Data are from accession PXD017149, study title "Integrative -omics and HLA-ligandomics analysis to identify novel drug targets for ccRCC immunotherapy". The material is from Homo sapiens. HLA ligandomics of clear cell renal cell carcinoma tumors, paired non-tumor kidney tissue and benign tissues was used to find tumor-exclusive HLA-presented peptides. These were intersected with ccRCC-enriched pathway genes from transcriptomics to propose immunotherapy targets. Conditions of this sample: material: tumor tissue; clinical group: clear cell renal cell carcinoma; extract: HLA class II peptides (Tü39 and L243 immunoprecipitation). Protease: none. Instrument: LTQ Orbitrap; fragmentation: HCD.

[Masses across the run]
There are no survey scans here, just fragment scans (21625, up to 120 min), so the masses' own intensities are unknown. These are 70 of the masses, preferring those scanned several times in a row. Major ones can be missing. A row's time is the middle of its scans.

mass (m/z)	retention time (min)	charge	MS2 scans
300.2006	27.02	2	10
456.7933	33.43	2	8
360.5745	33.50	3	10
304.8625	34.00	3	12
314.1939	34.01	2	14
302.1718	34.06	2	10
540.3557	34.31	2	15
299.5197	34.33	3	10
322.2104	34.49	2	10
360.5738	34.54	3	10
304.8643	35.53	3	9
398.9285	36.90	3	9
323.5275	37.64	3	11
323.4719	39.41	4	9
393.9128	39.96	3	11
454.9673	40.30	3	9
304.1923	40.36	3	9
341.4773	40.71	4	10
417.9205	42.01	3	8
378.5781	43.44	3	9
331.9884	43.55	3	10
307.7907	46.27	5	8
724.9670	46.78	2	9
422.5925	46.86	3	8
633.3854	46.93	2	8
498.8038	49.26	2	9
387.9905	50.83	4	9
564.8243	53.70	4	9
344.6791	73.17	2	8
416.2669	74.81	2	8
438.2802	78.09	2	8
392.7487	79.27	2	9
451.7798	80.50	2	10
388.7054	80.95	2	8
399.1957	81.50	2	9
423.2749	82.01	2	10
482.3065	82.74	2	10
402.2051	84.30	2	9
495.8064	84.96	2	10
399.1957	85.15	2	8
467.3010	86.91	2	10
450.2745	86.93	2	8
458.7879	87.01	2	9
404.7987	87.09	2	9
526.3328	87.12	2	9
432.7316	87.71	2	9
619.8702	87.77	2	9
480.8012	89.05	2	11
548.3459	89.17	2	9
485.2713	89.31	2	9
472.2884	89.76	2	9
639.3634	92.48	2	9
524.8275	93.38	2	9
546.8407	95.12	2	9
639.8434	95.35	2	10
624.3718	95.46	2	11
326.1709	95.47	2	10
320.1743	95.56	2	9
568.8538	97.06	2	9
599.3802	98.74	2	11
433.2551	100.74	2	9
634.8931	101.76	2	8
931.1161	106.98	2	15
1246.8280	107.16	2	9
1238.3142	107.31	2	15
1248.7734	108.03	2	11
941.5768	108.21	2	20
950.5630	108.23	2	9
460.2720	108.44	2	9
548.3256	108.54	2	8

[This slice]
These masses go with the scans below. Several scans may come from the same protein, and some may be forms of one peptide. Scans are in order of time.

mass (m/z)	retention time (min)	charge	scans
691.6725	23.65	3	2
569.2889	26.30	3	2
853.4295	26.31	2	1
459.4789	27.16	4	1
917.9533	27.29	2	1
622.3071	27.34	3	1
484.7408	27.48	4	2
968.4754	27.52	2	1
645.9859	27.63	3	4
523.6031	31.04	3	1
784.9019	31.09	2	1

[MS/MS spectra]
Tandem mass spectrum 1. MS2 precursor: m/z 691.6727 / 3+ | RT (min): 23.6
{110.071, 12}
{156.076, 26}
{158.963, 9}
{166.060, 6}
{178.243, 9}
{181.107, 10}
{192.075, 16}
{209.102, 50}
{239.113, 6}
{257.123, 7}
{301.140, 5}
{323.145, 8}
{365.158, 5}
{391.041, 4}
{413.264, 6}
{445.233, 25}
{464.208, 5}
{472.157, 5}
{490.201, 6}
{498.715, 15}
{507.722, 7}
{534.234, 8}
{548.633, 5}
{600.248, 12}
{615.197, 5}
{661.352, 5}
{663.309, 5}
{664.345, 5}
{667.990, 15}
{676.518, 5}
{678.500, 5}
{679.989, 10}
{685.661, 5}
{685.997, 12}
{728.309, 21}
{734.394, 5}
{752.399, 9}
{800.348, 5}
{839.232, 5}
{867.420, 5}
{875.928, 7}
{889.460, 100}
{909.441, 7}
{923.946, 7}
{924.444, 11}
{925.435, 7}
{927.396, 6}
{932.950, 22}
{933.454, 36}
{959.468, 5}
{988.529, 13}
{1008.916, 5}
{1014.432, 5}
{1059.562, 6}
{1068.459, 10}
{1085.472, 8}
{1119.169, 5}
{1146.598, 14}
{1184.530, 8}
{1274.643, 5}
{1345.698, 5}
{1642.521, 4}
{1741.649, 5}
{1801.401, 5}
Interpretation: AHNNYQAQSAVPLRHETH
ID confidence: confident
Peak assignments: 110.071 [imm H] | 156.076 [y1] | 181.107 [a2] | 209.102 [b2] | 239.113 [y2-H2O] | 257.123 [y2] | 323.145 [b3] | 445.233 [y7(2+)] | 464.208 [b8(2+)] | 498.715 [b9-H2O(2+)] | 507.722 [b9(2+)] | 534.234 [b10-H2O(2+)] | 600.248 [b5] | 664.345 [y12-H2O(2+)] | 667.990 [y17(3+)] | 685.661 [precursor-H2O(3+)] | 685.997 [precursor-NH3(3+)] | 728.309 [b6] | 734.394 [int(PLRHET)] | 867.420 [y15-NH3(2+)] | 875.928 [y15(2+)] | 889.460 [y7] | 923.946 [y16-H2O(2+)] | 924.444 [y16-NH3(2+)] | 927.396 [b8] | 932.950 [y16(2+)] | 933.454 [y16(2+)+i] | 959.468 [b17(2+)] | 988.529 [y8] | 1014.432 [b9] | 1059.562 [y9] | 1085.472 [b10] | 1146.598 [y10] | 1184.530 [b11] | 1274.643 [y11] | 1345.698 [y12]

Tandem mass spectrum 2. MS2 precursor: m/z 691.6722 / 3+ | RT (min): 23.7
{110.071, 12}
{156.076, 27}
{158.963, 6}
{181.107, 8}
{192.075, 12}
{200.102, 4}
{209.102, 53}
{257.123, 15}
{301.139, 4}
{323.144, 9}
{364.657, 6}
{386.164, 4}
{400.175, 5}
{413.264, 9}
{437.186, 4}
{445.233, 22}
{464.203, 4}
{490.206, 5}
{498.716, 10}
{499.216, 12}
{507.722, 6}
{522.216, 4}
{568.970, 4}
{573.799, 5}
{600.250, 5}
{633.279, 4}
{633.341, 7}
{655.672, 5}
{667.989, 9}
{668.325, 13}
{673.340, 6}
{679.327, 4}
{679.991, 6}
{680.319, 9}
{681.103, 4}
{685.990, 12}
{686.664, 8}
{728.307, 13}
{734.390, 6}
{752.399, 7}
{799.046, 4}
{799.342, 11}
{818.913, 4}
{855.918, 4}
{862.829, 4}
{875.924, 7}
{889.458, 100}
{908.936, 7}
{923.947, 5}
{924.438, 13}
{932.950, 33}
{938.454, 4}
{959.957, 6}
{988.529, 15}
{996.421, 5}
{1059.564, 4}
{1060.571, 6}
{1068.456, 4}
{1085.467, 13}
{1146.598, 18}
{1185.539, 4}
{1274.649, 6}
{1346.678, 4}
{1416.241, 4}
The same precursor as scan 1 and at about the same time. Recurring here: that scan's y7(2+), y8, y9, y10, y11, y15(2+), y16(2+) and y17(3+).
Interpretation: AHNNYQAQSAVPLRHETH
ID confidence: confident
Peak assignments: 110.071 [imm H] | 156.076 [y1] | 181.107 [a2] | 200.102 [int(QA)] | 209.102 [b2] | 257.123 [y2] | 323.144 [b3] | 364.657 [b6(2+)] | 386.164 [y3] | 400.175 [b7(2+)] | 437.186 [b4] | 445.233 [y7(2+)] | 464.203 [b8(2+)] | 498.716 [b9-H2O(2+)] | 499.216 [b9-H2O(2+)+i] | 507.722 [b9(2+)] | 573.799 [y10(2+)] | 600.250 [b5] | 633.341 [int(PLRHE)] | 667.989 [y17(3+)] | 668.325 [y17(3+)+i] | 673.340 [y12(2+)] | 679.327 [y5] | 685.990 [precursor-NH3(3+)] | 728.307 [b6] | 734.390 [int(PLRHET)] | 799.342 [b7] | 818.913 [y14(2+)] | 875.924 [y15(2+)] | 889.458 [y7] | 908.936 [b16(2+)] | 923.947 [y16-H2O(2+)] | 924.438 [y16-NH3(2+)] | 932.950 [y16(2+)] | 988.529 [y8] | 996.421 [b9-H2O] | 1059.564 [y9] | 1068.456 [b10-NH3] | 1085.467 [b10] | 1146.598 [y10] | 1274.649 [y11]

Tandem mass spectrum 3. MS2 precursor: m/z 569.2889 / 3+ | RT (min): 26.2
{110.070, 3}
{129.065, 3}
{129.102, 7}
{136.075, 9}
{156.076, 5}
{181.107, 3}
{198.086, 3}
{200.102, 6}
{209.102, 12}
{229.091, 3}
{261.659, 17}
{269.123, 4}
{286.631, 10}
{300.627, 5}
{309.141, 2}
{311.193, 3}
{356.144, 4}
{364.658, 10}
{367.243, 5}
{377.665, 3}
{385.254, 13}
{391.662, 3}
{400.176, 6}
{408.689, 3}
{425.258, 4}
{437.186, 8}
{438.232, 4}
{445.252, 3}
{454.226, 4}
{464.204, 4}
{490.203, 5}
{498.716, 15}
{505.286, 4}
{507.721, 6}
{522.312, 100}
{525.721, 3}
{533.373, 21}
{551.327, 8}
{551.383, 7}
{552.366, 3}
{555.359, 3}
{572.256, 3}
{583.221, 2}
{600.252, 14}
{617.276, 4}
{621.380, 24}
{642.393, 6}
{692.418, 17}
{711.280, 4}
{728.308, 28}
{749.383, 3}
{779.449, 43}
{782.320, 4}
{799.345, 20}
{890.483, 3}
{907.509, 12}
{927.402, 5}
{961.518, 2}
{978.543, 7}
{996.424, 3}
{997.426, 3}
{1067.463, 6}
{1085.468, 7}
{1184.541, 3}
Relative to scan 2, the neutral mass is about 367.15 Da lighter. Recurring here: that scan's b6, b6(2+), b7, b7(2+), b8(2+), b9(2+), b10 and y1. Shifted by that mass, divided by the ion's charge: scan 2's y7 to 522.312 (y4 here), y7(2+) to 261.659 (y4(2+) here), y8 to 621.380 (y5 here), y9 to 692.418 (y6 here), y10 to 779.449 (y7 here).
Interpretation: AHNNYQAQSAVPLRH
ID confidence: confident
Peak assignments: 110.070 [imm H] | 136.075 [imm Y] | 156.076 [y1] | 181.107 [a2] | 200.102 [int(QA)] | 209.102 [b2] | 229.091 [int(NN)] | 261.659 [y4(2+)] | 300.627 [b5(2+)] | 311.193 [y5(2+)] | 356.144 [b6-NH3(2+)] | 364.658 [b6(2+)] | 367.243 [int(PLR)] | 391.662 [b7-NH3(2+)] | 400.176 [b7(2+)] | 425.258 [y3] | 437.186 [b4] | 445.252 [y8-H2O(2+)] | 464.204 [b8(2+)] | 498.716 [b9-H2O(2+)] | 505.286 [y4-NH3] | 507.721 [b9(2+)] | 522.312 [y4] | 572.256 [a5] | 583.221 [b5-NH3] | 600.252 [b5] | 621.380 [y5] | 692.418 [y6] | 711.280 [b6-NH3] | 728.308 [b6] | 749.383 [y13(2+)] | 779.449 [y7] | 782.320 [b7-NH3] | 799.345 [b7] | 890.483 [y8-NH3] | 907.509 [y8] | 927.402 [b8] | 961.518 [y9-NH3] | 978.543 [y9] | 996.424 [b9-H2O] | 997.426 [b9-H2O+i] | 1067.463 [b10-H2O] | 1085.468 [b10] | 1184.541 [b11]

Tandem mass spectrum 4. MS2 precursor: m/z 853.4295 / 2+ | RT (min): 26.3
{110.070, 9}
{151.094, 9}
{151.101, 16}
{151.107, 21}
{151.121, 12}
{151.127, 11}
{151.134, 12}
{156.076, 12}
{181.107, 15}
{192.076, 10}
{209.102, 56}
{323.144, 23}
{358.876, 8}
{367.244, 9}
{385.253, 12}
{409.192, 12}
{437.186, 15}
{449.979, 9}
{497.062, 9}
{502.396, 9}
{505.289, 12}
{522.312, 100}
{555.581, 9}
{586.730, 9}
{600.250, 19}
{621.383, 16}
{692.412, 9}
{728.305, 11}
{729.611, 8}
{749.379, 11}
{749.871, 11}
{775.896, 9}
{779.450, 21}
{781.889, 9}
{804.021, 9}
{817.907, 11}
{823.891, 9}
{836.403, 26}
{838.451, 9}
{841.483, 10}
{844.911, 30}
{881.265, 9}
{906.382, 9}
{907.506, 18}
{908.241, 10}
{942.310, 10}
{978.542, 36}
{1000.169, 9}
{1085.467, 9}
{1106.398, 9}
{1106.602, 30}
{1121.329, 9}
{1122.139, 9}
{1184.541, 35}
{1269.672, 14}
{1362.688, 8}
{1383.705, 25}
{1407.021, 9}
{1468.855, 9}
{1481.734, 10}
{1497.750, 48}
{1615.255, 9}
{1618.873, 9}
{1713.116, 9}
The same neutral mass as scan 3, at another charge and at about the same time. Recurring here: scan 3's y1, y4, y5, y6, y7, y8, y9 and y13(2+).
Interpretation: AHNNYQAQSAVPLRH
ID confidence: confident
Peak assignments: 110.070 [imm H] | 156.076 [y1] | 181.107 [a2] | 209.102 [b2] | 323.144 [b3] | 367.244 [int(PLR)] | 409.192 [a4] | 437.186 [b4] | 505.289 [y4-NH3] | 522.312 [y4] | 600.250 [b5] | 621.383 [y5] | 692.412 [y6] | 728.305 [b6] | 749.379 [y13(2+)] | 749.871 [y13(2+)+i] | 775.896 [b14(2+)] | 779.450 [y7] | 817.907 [y14(2+)] | 844.911 [precursor-NH3(2+)] | 907.506 [y8] | 978.542 [y9] | 1085.467 [b10] | 1106.602 [y10] | 1184.541 [b11] | 1269.672 [y11] | 1383.705 [y12] | 1497.750 [y13]

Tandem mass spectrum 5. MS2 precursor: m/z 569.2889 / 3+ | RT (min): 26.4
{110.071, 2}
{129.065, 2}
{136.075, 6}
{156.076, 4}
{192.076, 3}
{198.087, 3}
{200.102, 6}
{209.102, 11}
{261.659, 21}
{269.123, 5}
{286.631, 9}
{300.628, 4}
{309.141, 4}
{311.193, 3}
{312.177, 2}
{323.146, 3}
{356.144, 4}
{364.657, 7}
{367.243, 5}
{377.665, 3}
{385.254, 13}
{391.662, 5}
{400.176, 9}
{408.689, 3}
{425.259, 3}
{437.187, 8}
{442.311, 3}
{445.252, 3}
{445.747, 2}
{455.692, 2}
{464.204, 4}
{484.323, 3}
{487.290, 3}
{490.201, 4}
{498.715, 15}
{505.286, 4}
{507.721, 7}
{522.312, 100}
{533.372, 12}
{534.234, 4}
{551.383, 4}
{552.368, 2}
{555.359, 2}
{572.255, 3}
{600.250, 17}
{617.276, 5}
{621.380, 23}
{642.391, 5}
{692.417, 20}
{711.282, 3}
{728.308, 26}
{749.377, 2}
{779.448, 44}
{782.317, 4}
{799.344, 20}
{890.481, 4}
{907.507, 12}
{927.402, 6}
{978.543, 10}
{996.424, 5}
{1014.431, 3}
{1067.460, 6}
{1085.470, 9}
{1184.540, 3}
The same precursor as scan 3 and at about the same time. Recurring here: that scan's y4(2+), y5, y5(2+), y6, y7, y8, y9 and y13(2+).
Interpretation: AHNNYQAQSAVPLRH
ID confidence: confident
Peak assignments: 110.071 [imm H] | 136.075 [imm Y] | 156.076 [y1] | 200.102 [int(QA)] | 209.102 [b2] | 261.659 [y4(2+)] | 300.628 [b5(2+)] | 311.193 [y5(2+)] | 312.177 [y2] | 323.146 [b3] | 356.144 [b6-NH3(2+)] | 364.657 [b6(2+)] | 367.243 [int(PLR)] | 391.662 [b7-NH3(2+)] | 400.176 [b7(2+)] | 425.259 [y3] | 437.187 [b4] | 445.252 [y8-H2O(2+)] | 445.747 [y8-NH3(2+)] | 455.692 [b8-NH3(2+)] | 464.204 [b8(2+)] | 498.715 [b9-H2O(2+)] | 505.286 [y4-NH3] | 507.721 [b9(2+)] | 522.312 [y4] | 534.234 [b10-H2O(2+)] | 572.255 [a5] | 600.250 [b5] | 621.380 [y5] | 692.417 [y6] | 711.282 [b6-NH3] | 728.308 [b6] | 749.377 [y13(2+)] | 779.448 [y7] | 782.317 [b7-NH3] | 799.344 [b7] | 890.481 [y8-NH3] | 907.507 [y8] | 927.402 [b8] | 978.543 [y9] | 996.424 [b9-H2O] | 1014.431 [b9] | 1067.460 [b10-H2O] | 1085.470 [b10] | 1184.540 [b11]

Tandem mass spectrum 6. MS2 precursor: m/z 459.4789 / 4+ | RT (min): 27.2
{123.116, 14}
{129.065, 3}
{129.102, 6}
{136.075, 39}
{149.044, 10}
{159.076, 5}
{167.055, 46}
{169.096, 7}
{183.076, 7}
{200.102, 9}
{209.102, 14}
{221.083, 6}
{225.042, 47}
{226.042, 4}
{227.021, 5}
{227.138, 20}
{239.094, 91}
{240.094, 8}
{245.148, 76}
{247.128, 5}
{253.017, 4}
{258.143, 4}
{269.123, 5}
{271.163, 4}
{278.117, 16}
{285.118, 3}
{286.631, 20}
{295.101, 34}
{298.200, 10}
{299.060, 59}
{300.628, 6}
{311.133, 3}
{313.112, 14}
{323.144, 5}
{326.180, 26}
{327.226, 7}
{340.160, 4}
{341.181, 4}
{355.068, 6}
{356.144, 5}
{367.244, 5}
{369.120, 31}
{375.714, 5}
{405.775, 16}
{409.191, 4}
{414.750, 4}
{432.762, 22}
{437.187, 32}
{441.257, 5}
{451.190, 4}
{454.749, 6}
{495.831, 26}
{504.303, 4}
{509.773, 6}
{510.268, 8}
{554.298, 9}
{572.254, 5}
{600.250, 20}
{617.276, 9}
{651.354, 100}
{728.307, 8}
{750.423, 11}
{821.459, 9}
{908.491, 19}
Against scan 3, the neutral mass is about 129.04 Da heavier. The peaks in common include that scan's b2, b4, b5, b5(2+) and b6. Shifted by that mass, divided by the ion's charge: scan 3's y1 to 285.118 (y2 here), y3 to 554.298 (y4 here), y4 to 651.354 (y5 here), y4(2+) to 326.180 (y5(2+) here), y5 to 750.423 (y6 here).
Interpretation: AHNNYQAQSAVPLRHE
ID confidence: confident
Peak assignments: 136.075 [imm Y] | 209.102 [b2] | 258.143 [int(SAV)] | 285.118 [y2] | 300.628 [b5(2+)] | 323.144 [b3] | 326.180 [y5(2+)] | 356.144 [b6-NH3(2+)] | 367.244 [int(PLR)] | 375.714 [y6(2+)] | 409.191 [a4] | 437.187 [b4] | 454.749 [y8(2+)] | 504.303 [int(PLRH)] | 509.773 [y9-H2O(2+)] | 510.268 [y9-NH3(2+)] | 554.298 [y4] | 572.254 [a5] | 600.250 [b5] | 651.354 [y5] | 728.307 [b6] | 750.423 [y6] | 821.459 [y7] | 908.491 [y8]

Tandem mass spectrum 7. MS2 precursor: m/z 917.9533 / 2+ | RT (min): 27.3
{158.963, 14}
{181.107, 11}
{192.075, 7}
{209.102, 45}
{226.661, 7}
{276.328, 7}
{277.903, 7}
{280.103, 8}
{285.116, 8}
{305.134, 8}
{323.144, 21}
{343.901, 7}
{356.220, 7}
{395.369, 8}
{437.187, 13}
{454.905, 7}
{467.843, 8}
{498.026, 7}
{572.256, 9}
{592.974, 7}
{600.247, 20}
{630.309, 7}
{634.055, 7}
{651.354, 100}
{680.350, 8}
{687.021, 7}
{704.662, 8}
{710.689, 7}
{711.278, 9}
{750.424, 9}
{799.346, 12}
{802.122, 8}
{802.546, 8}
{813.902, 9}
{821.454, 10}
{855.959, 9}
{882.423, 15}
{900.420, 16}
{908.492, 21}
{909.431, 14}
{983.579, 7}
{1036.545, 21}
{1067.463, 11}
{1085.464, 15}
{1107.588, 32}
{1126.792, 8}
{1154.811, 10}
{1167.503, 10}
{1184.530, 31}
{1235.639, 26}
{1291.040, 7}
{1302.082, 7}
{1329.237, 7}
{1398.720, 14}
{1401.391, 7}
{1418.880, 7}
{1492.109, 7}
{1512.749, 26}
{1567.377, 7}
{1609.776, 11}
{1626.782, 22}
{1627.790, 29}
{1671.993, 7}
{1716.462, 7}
Same neutral mass as scan 6, in a different charge state and at about the same time. Recurring here: scan 6's b3, b4, b5, y2, y5, y6, y7 and y8.
Interpretation: AHNNYQAQSAVPLRHE
ID confidence: confident
Peak assignments: 181.107 [a2] | 209.102 [b2] | 285.116 [y2] | 305.134 [b3-H2O] | 323.144 [b3] | 437.187 [b4] | 572.256 [a5] | 600.247 [b5] | 651.354 [y5] | 711.278 [b6-NH3] | 750.424 [y6] | 799.346 [b7] | 813.902 [y14(2+)] | 821.454 [y7] | 882.423 [y15(2+)] | 908.492 [y8] | 909.431 [precursor-NH3(2+)] | 1036.545 [y9] | 1067.463 [b10-H2O] | 1085.464 [b10] | 1107.588 [y10] | 1167.503 [b11-NH3] | 1184.530 [b11] | 1235.639 [y11] | 1398.720 [y12] | 1512.749 [y13] | 1609.776 [y14-NH3] | 1626.782 [y14] | 1627.790 [y14+i]

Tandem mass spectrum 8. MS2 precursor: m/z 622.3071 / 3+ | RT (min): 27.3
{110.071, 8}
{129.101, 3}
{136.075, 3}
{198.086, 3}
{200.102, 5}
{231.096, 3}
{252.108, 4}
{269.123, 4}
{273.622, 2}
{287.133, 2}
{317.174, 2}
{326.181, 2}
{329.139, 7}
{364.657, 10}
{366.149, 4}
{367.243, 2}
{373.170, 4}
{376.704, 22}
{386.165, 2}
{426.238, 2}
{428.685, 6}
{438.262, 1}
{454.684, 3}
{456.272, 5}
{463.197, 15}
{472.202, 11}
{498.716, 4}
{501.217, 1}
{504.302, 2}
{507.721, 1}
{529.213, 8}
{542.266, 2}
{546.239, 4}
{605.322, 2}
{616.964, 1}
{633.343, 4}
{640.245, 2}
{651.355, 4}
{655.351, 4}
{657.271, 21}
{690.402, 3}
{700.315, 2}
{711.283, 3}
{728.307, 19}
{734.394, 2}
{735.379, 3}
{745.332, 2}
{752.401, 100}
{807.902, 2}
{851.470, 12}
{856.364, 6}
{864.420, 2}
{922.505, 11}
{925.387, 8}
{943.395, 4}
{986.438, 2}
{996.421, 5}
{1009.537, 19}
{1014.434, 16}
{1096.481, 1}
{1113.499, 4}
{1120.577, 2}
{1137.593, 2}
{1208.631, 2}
Interpretation: HNNYQAQSAVPLRHET
ID confidence: confident
Peak assignments: 110.071 [imm H] | 136.075 [imm Y] | 200.102 [int(QA)] | 231.096 [y2-H2O] | 252.108 [b2] | 269.123 [int(AQS-H2O)] | 287.133 [int(AQS)] | 329.139 [b5(2+)] | 364.657 [b6(2+)] | 366.149 [b3] | 367.243 [int(PLR)] | 376.704 [y6(2+)] | 386.165 [y3] | 426.238 [y7(2+)] | 428.685 [b7(2+)] | 463.197 [b8-H2O(2+)] | 472.202 [b8(2+)] | 498.716 [b9-H2O(2+)] | 501.217 [a4] | 504.302 [int(PLRH)] | 507.721 [b9(2+)] | 529.213 [b4] | 542.266 [y4] | 633.343 [int(PLRHE)] | 640.245 [b5-NH3] | 655.351 [y5] | 657.271 [b5] | 700.315 [a6] | 711.283 [b6-NH3] | 728.307 [b6] | 734.394 [y6-H2O] | 735.379 [y6-NH3] | 752.401 [y6] | 851.470 [y7] | 856.364 [b7] | 864.420 [y15(2+)] | 922.505 [y8] | 925.387 [b8-H2O] | 943.395 [b8] | 986.438 [a9] | 996.421 [b9-H2O] | 1009.537 [y9] | 1014.434 [b9] | 1096.481 [b10-NH3] | 1113.499 [b10] | 1120.577 [y10-NH3] | 1137.593 [y10] | 1208.631 [y11]

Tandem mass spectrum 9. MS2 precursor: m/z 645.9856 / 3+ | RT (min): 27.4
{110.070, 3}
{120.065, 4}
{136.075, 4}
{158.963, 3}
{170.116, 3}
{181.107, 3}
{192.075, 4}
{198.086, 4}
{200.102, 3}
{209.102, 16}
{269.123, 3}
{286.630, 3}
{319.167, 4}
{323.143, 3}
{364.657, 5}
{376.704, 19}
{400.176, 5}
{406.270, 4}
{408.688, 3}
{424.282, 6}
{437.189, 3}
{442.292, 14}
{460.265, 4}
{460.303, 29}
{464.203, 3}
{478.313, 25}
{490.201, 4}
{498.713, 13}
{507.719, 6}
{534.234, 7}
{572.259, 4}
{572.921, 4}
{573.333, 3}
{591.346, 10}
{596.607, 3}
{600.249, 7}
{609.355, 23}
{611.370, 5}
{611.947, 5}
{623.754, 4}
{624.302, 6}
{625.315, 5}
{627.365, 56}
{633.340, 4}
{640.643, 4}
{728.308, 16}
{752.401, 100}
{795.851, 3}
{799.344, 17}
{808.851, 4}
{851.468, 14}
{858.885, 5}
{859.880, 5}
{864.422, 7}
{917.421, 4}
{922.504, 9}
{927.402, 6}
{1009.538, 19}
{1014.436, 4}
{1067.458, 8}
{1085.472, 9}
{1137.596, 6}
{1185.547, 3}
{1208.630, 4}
Against scan 8, this peptide measures about 71.04 Da heavier. Shared peaks include scan 8's y6, y6(2+), y7, y8, y9, y10, y11 and y15(2+). Shifted by that mass, divided by the ion's charge: that scan's b2 to 323.143 (b3 here), b3 to 437.189 (b4 here), b4 to 600.249 (b5 here), b5 to 728.308 (b6 here), b5(2+) to 364.657 (b6(2+) here).
Interpretation: AHNNYQAQSAVPLRHET
ID confidence: confident
Peak assignments: 110.070 [imm H] | 120.065 [y1] | 136.075 [imm Y] | 181.107 [a2] | 200.102 [int(QA)] | 209.102 [b2] | 323.143 [b3] | 364.657 [b6(2+)] | 376.704 [y6(2+)] | 400.176 [b7(2+)] | 437.189 [b4] | 464.203 [b8(2+)] | 498.713 [b9-H2O(2+)] | 507.719 [b9(2+)] | 534.234 [b10-H2O(2+)] | 572.259 [a5] | 600.249 [b5] | 633.340 [int(PLRHE)] | 728.308 [b6] | 752.401 [y6] | 799.344 [b7] | 851.468 [y7] | 864.422 [y15(2+)] | 922.504 [y8] | 927.402 [b8] | 1009.538 [y9] | 1014.436 [b9] | 1067.458 [b10-H2O] | 1085.472 [b10] | 1137.596 [y10] | 1208.630 [y11]

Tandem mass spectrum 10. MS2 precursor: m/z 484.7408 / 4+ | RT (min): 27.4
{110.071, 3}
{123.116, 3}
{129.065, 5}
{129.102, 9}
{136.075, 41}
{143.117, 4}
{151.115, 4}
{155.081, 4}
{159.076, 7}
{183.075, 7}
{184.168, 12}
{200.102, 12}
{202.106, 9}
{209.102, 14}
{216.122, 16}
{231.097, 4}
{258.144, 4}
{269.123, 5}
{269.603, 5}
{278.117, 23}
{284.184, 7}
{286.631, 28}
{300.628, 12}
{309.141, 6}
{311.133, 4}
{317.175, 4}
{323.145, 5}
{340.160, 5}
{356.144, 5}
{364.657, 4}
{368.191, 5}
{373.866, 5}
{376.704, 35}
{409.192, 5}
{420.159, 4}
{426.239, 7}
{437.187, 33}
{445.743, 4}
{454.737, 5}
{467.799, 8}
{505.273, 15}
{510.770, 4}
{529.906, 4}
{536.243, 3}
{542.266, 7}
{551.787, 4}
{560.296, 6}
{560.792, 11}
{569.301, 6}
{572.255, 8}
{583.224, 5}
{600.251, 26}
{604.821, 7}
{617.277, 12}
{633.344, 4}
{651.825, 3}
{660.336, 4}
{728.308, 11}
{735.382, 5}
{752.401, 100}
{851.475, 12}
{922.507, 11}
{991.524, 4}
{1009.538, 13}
The same neutral mass as scan 9, at another charge and at about the same time. Shared peaks include scan 9's b5, b6, b6(2+), y6, y6(2+), y7, y8 and y9.
Interpretation: AHNNYQAQSAVPLRHET
ID confidence: confident
Peak assignments: 110.071 [imm H] | 136.075 [imm Y] | 159.076 [int(SA)] | 200.102 [int(QA)] | 209.102 [b2] | 231.097 [y2-H2O] | 258.144 [int(SAV)] | 278.117 [int(NY)] | 300.628 [b5(2+)] | 323.145 [b3] | 356.144 [b6-NH3(2+)] | 364.657 [b6(2+)] | 368.191 [y6-NH3(2+)] | 376.704 [y6(2+)] | 409.192 [a4] | 420.159 [b4-NH3] | 426.239 [y7(2+)] | 437.187 [b4] | 505.273 [y9(2+)] | 542.266 [y4] | 560.296 [y10-H2O(2+)] | 560.792 [y10-NH3(2+)] | 569.301 [y10(2+)] | 572.255 [a5] | 583.224 [b5-NH3] | 600.251 [b5] | 604.821 [y11(2+)] | 633.344 [int(PLRHE)] | 660.336 [y12-NH3(2+)] | 728.308 [b6] | 735.382 [y6-NH3] | 752.401 [y6] | 851.475 [y7] | 922.507 [y8] | 991.524 [y9-H2O] | 1009.538 [y9]

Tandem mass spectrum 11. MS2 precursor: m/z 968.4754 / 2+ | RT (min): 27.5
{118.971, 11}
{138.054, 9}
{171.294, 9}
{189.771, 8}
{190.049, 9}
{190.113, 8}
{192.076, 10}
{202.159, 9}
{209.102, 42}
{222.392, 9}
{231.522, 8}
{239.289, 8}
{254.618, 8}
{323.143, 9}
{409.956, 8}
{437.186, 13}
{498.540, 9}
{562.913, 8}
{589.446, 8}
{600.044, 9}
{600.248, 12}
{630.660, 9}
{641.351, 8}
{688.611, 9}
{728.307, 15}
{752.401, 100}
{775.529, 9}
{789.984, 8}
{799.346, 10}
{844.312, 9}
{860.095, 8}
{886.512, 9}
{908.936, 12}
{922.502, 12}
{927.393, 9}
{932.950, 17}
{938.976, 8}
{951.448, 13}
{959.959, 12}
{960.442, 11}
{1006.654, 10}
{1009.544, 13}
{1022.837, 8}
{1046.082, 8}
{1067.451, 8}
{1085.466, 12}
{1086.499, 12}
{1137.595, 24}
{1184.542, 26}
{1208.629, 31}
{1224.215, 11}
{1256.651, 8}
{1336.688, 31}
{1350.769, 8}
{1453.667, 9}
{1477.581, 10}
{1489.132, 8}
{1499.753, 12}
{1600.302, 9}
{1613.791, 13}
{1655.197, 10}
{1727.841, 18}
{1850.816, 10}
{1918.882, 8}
The same neutral mass as scan 9, in a different charge state and at about the same time. Recurring here: that scan's b7, b8, b10, y6, y8, y9, y10 and y11.
Interpretation: AHNNYQAQSAVPLRHET
ID confidence: confident
Peak assignments: 209.102 [b2] | 323.143 [b3] | 437.186 [b4] | 600.248 [b5] | 728.307 [b6] | 752.401 [y6] | 799.346 [b7] | 908.936 [b16(2+)] | 922.502 [y8] | 927.393 [b8] | 932.950 [y16(2+)] | 959.959 [precursor-NH3(2+)] | 1009.544 [y9] | 1067.451 [b10-H2O] | 1085.466 [b10] | 1137.595 [y10] | 1184.542 [b11] | 1208.629 [y11] | 1336.688 [y12] | 1499.753 [y13] | 1613.791 [y14] | 1727.841 [y15]

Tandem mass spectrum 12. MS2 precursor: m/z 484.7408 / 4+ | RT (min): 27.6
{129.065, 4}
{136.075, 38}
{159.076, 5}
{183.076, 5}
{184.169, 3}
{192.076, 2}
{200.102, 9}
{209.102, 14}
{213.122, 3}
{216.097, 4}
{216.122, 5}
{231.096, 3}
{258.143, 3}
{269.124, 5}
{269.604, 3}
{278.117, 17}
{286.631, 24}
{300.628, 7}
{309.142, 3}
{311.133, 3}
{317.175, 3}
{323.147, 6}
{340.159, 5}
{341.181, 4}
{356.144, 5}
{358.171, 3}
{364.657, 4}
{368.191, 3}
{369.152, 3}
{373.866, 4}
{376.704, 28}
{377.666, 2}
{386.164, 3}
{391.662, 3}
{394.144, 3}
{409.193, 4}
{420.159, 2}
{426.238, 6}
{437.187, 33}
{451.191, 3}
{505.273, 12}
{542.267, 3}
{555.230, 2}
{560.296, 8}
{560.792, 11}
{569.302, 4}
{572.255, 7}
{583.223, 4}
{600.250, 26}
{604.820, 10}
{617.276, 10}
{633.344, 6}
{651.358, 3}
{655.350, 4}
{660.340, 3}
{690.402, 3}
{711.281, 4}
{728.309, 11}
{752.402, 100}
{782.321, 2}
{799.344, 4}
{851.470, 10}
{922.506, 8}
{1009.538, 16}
Same precursor as scan 10 and at about the same time. Shared peaks include that scan's y6(2+), y7, y7(2+), y8, y9, y9(2+), y10(2+) and y11(2+).
Interpretation: AHNNYQAQSAVPLRHET
ID confidence: confident
Peak assignments: 136.075 [imm Y] | 159.076 [int(SA)] | 200.102 [int(QA)] | 209.102 [b2] | 216.097 [int(QS)] | 231.096 [y2-H2O] | 258.143 [int(SAV)] | 278.117 [int(NY)] | 300.628 [b5(2+)] | 323.147 [b3] | 356.144 [b6-NH3(2+)] | 358.171 [int(AQSA)] | 364.657 [b6(2+)] | 368.191 [y6-NH3(2+)] | 376.704 [y6(2+)] | 386.164 [y3] | 391.662 [b7-NH3(2+)] | 409.193 [a4] | 420.159 [b4-NH3] | 426.238 [y7(2+)] | 437.187 [b4] | 505.273 [y9(2+)] | 542.267 [y4] | 560.296 [y10-H2O(2+)] | 560.792 [y10-NH3(2+)] | 569.302 [y10(2+)] | 572.255 [a5] | 583.223 [b5-NH3] | 600.250 [b5] | 604.820 [y11(2+)] | 633.344 [int(PLRHE)] | 655.350 [y5] | 660.340 [y12-NH3(2+)] | 711.281 [b6-NH3] | 728.309 [b6] | 752.402 [y6] | 782.321 [b7-NH3] | 799.344 [b7] | 851.470 [y7] | 922.506 [y8] | 1009.538 [y9]

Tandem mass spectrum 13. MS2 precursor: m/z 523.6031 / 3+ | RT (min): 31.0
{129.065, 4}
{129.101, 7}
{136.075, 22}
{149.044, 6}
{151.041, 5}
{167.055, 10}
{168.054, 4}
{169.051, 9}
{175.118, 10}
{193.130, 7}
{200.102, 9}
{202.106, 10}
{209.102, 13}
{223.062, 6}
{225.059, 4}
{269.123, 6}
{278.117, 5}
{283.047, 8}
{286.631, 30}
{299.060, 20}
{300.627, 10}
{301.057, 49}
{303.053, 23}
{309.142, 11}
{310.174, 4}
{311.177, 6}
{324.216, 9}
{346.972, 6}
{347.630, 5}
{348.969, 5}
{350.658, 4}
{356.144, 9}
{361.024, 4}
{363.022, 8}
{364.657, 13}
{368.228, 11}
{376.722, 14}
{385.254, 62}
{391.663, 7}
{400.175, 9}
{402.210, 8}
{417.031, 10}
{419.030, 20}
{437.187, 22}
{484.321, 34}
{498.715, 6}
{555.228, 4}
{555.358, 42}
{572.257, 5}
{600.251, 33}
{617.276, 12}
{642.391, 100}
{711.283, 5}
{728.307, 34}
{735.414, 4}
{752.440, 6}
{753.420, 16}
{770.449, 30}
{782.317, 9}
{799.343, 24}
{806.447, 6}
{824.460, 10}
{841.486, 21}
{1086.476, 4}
Relative to scan 4, the neutral mass is about 137.06 Da lighter. The peaks in common include scan 4's b2, b4, b5 and b6. Shifted by that mass: scan 4's y4 to 385.254 (y3 here), y5 to 484.321 (y4 here), y6 to 555.358 (y5 here), y7 to 642.391 (y6 here), y8 to 770.449 (y7 here).
Interpretation: AHNNYQAQSAVPLR
ID confidence: confident
Peak assignments: 136.075 [imm Y] | 175.118 [y1] | 193.130 [y3(2+)] | 200.102 [int(QA)] | 209.102 [b2] | 278.117 [int(NY)] | 300.627 [b5(2+)] | 356.144 [b6-NH3(2+)] | 364.657 [b6(2+)] | 368.228 [y3-NH3] | 376.722 [y7-H2O(2+)] | 385.254 [y3] | 391.663 [b7-NH3(2+)] | 400.175 [b7(2+)] | 437.187 [b4] | 484.321 [y4] | 498.715 [b9-H2O(2+)] | 555.358 [y5] | 572.257 [a5] | 600.251 [b5] | 642.391 [y6] | 711.283 [b6-NH3] | 728.307 [b6] | 752.440 [y7-H2O] | 753.420 [y7-NH3] | 770.449 [y7] | 782.317 [b7-NH3] | 799.343 [b7] | 824.460 [y8-NH3] | 841.486 [y8]

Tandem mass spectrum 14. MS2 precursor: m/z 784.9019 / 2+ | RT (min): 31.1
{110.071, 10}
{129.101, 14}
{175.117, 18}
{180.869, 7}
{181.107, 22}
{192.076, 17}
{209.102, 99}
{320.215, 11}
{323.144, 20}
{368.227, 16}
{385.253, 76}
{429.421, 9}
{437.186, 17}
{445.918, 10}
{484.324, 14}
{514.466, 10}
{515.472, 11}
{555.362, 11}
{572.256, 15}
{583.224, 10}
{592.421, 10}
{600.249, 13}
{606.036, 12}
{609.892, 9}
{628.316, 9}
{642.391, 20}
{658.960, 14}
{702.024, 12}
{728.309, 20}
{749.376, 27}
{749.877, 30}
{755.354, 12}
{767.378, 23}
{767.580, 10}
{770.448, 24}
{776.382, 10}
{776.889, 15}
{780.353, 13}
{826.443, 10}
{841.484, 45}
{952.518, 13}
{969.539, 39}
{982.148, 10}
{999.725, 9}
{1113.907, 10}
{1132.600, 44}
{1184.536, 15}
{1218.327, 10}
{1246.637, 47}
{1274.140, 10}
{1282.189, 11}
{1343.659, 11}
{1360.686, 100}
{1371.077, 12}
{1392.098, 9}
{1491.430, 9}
The same neutral mass as scan 13, at another charge and at about the same time. Recurring here: scan 13's b6, y1, y3, y4, y5, y6, y7 and y8.
Interpretation: AHNNYQAQSAVPLR
ID confidence: confident
Peak assignments: 110.071 [imm H] | 175.117 [y1] | 181.107 [a2] | 209.102 [b2] | 323.144 [b3] | 368.227 [y3-NH3] | 385.253 [y3] | 437.186 [b4] | 484.324 [y4] | 555.362 [y5] | 572.256 [a5] | 583.224 [b5-NH3] | 600.249 [b5] | 642.391 [y6] | 728.309 [b6] | 749.376 [y13(2+)] | 749.877 [y13(2+)+i] | 770.448 [y7] | 776.382 [precursor-NH3(2+)] | 776.889 [precursor-NH3(2+)+i] | 841.484 [y8] | 952.518 [y9-NH3] | 969.539 [y9] | 1132.600 [y10] | 1184.536 [b11] | 1246.637 [y11] | 1343.659 [y12-NH3] | 1360.686 [y12]

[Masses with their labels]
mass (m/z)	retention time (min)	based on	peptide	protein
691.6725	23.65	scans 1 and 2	AHNNYQAQSAVPLRHETH	ALPL
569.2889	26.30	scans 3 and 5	AHNNYQAQSAVPLRH	ALPL
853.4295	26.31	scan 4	AHNNYQAQSAVPLRH	ALPL
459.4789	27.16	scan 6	AHNNYQAQSAVPLRHE	ALPL
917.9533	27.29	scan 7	AHNNYQAQSAVPLRHE	ALPL
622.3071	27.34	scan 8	HNNYQAQSAVPLRHET	ALPL
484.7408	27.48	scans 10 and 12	AHNNYQAQSAVPLRHET	ALPL
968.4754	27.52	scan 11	AHNNYQAQSAVPLRHET	ALPL
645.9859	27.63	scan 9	AHNNYQAQSAVPLRHET	ALPL
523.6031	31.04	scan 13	AHNNYQAQSAVPLR	ALPL
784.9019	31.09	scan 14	AHNNYQAQSAVPLR	ALPL

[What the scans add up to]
- Scans 1, 2, 3, 4, 5, 6, 7, 8, 9, 10, 11, 12, 13 and 14: 6 peptides of Alkaline phosphatase, tissue-nonspecific isozyme (ALPL, P05186). These scans cover residues 437-454 of its 524 residues.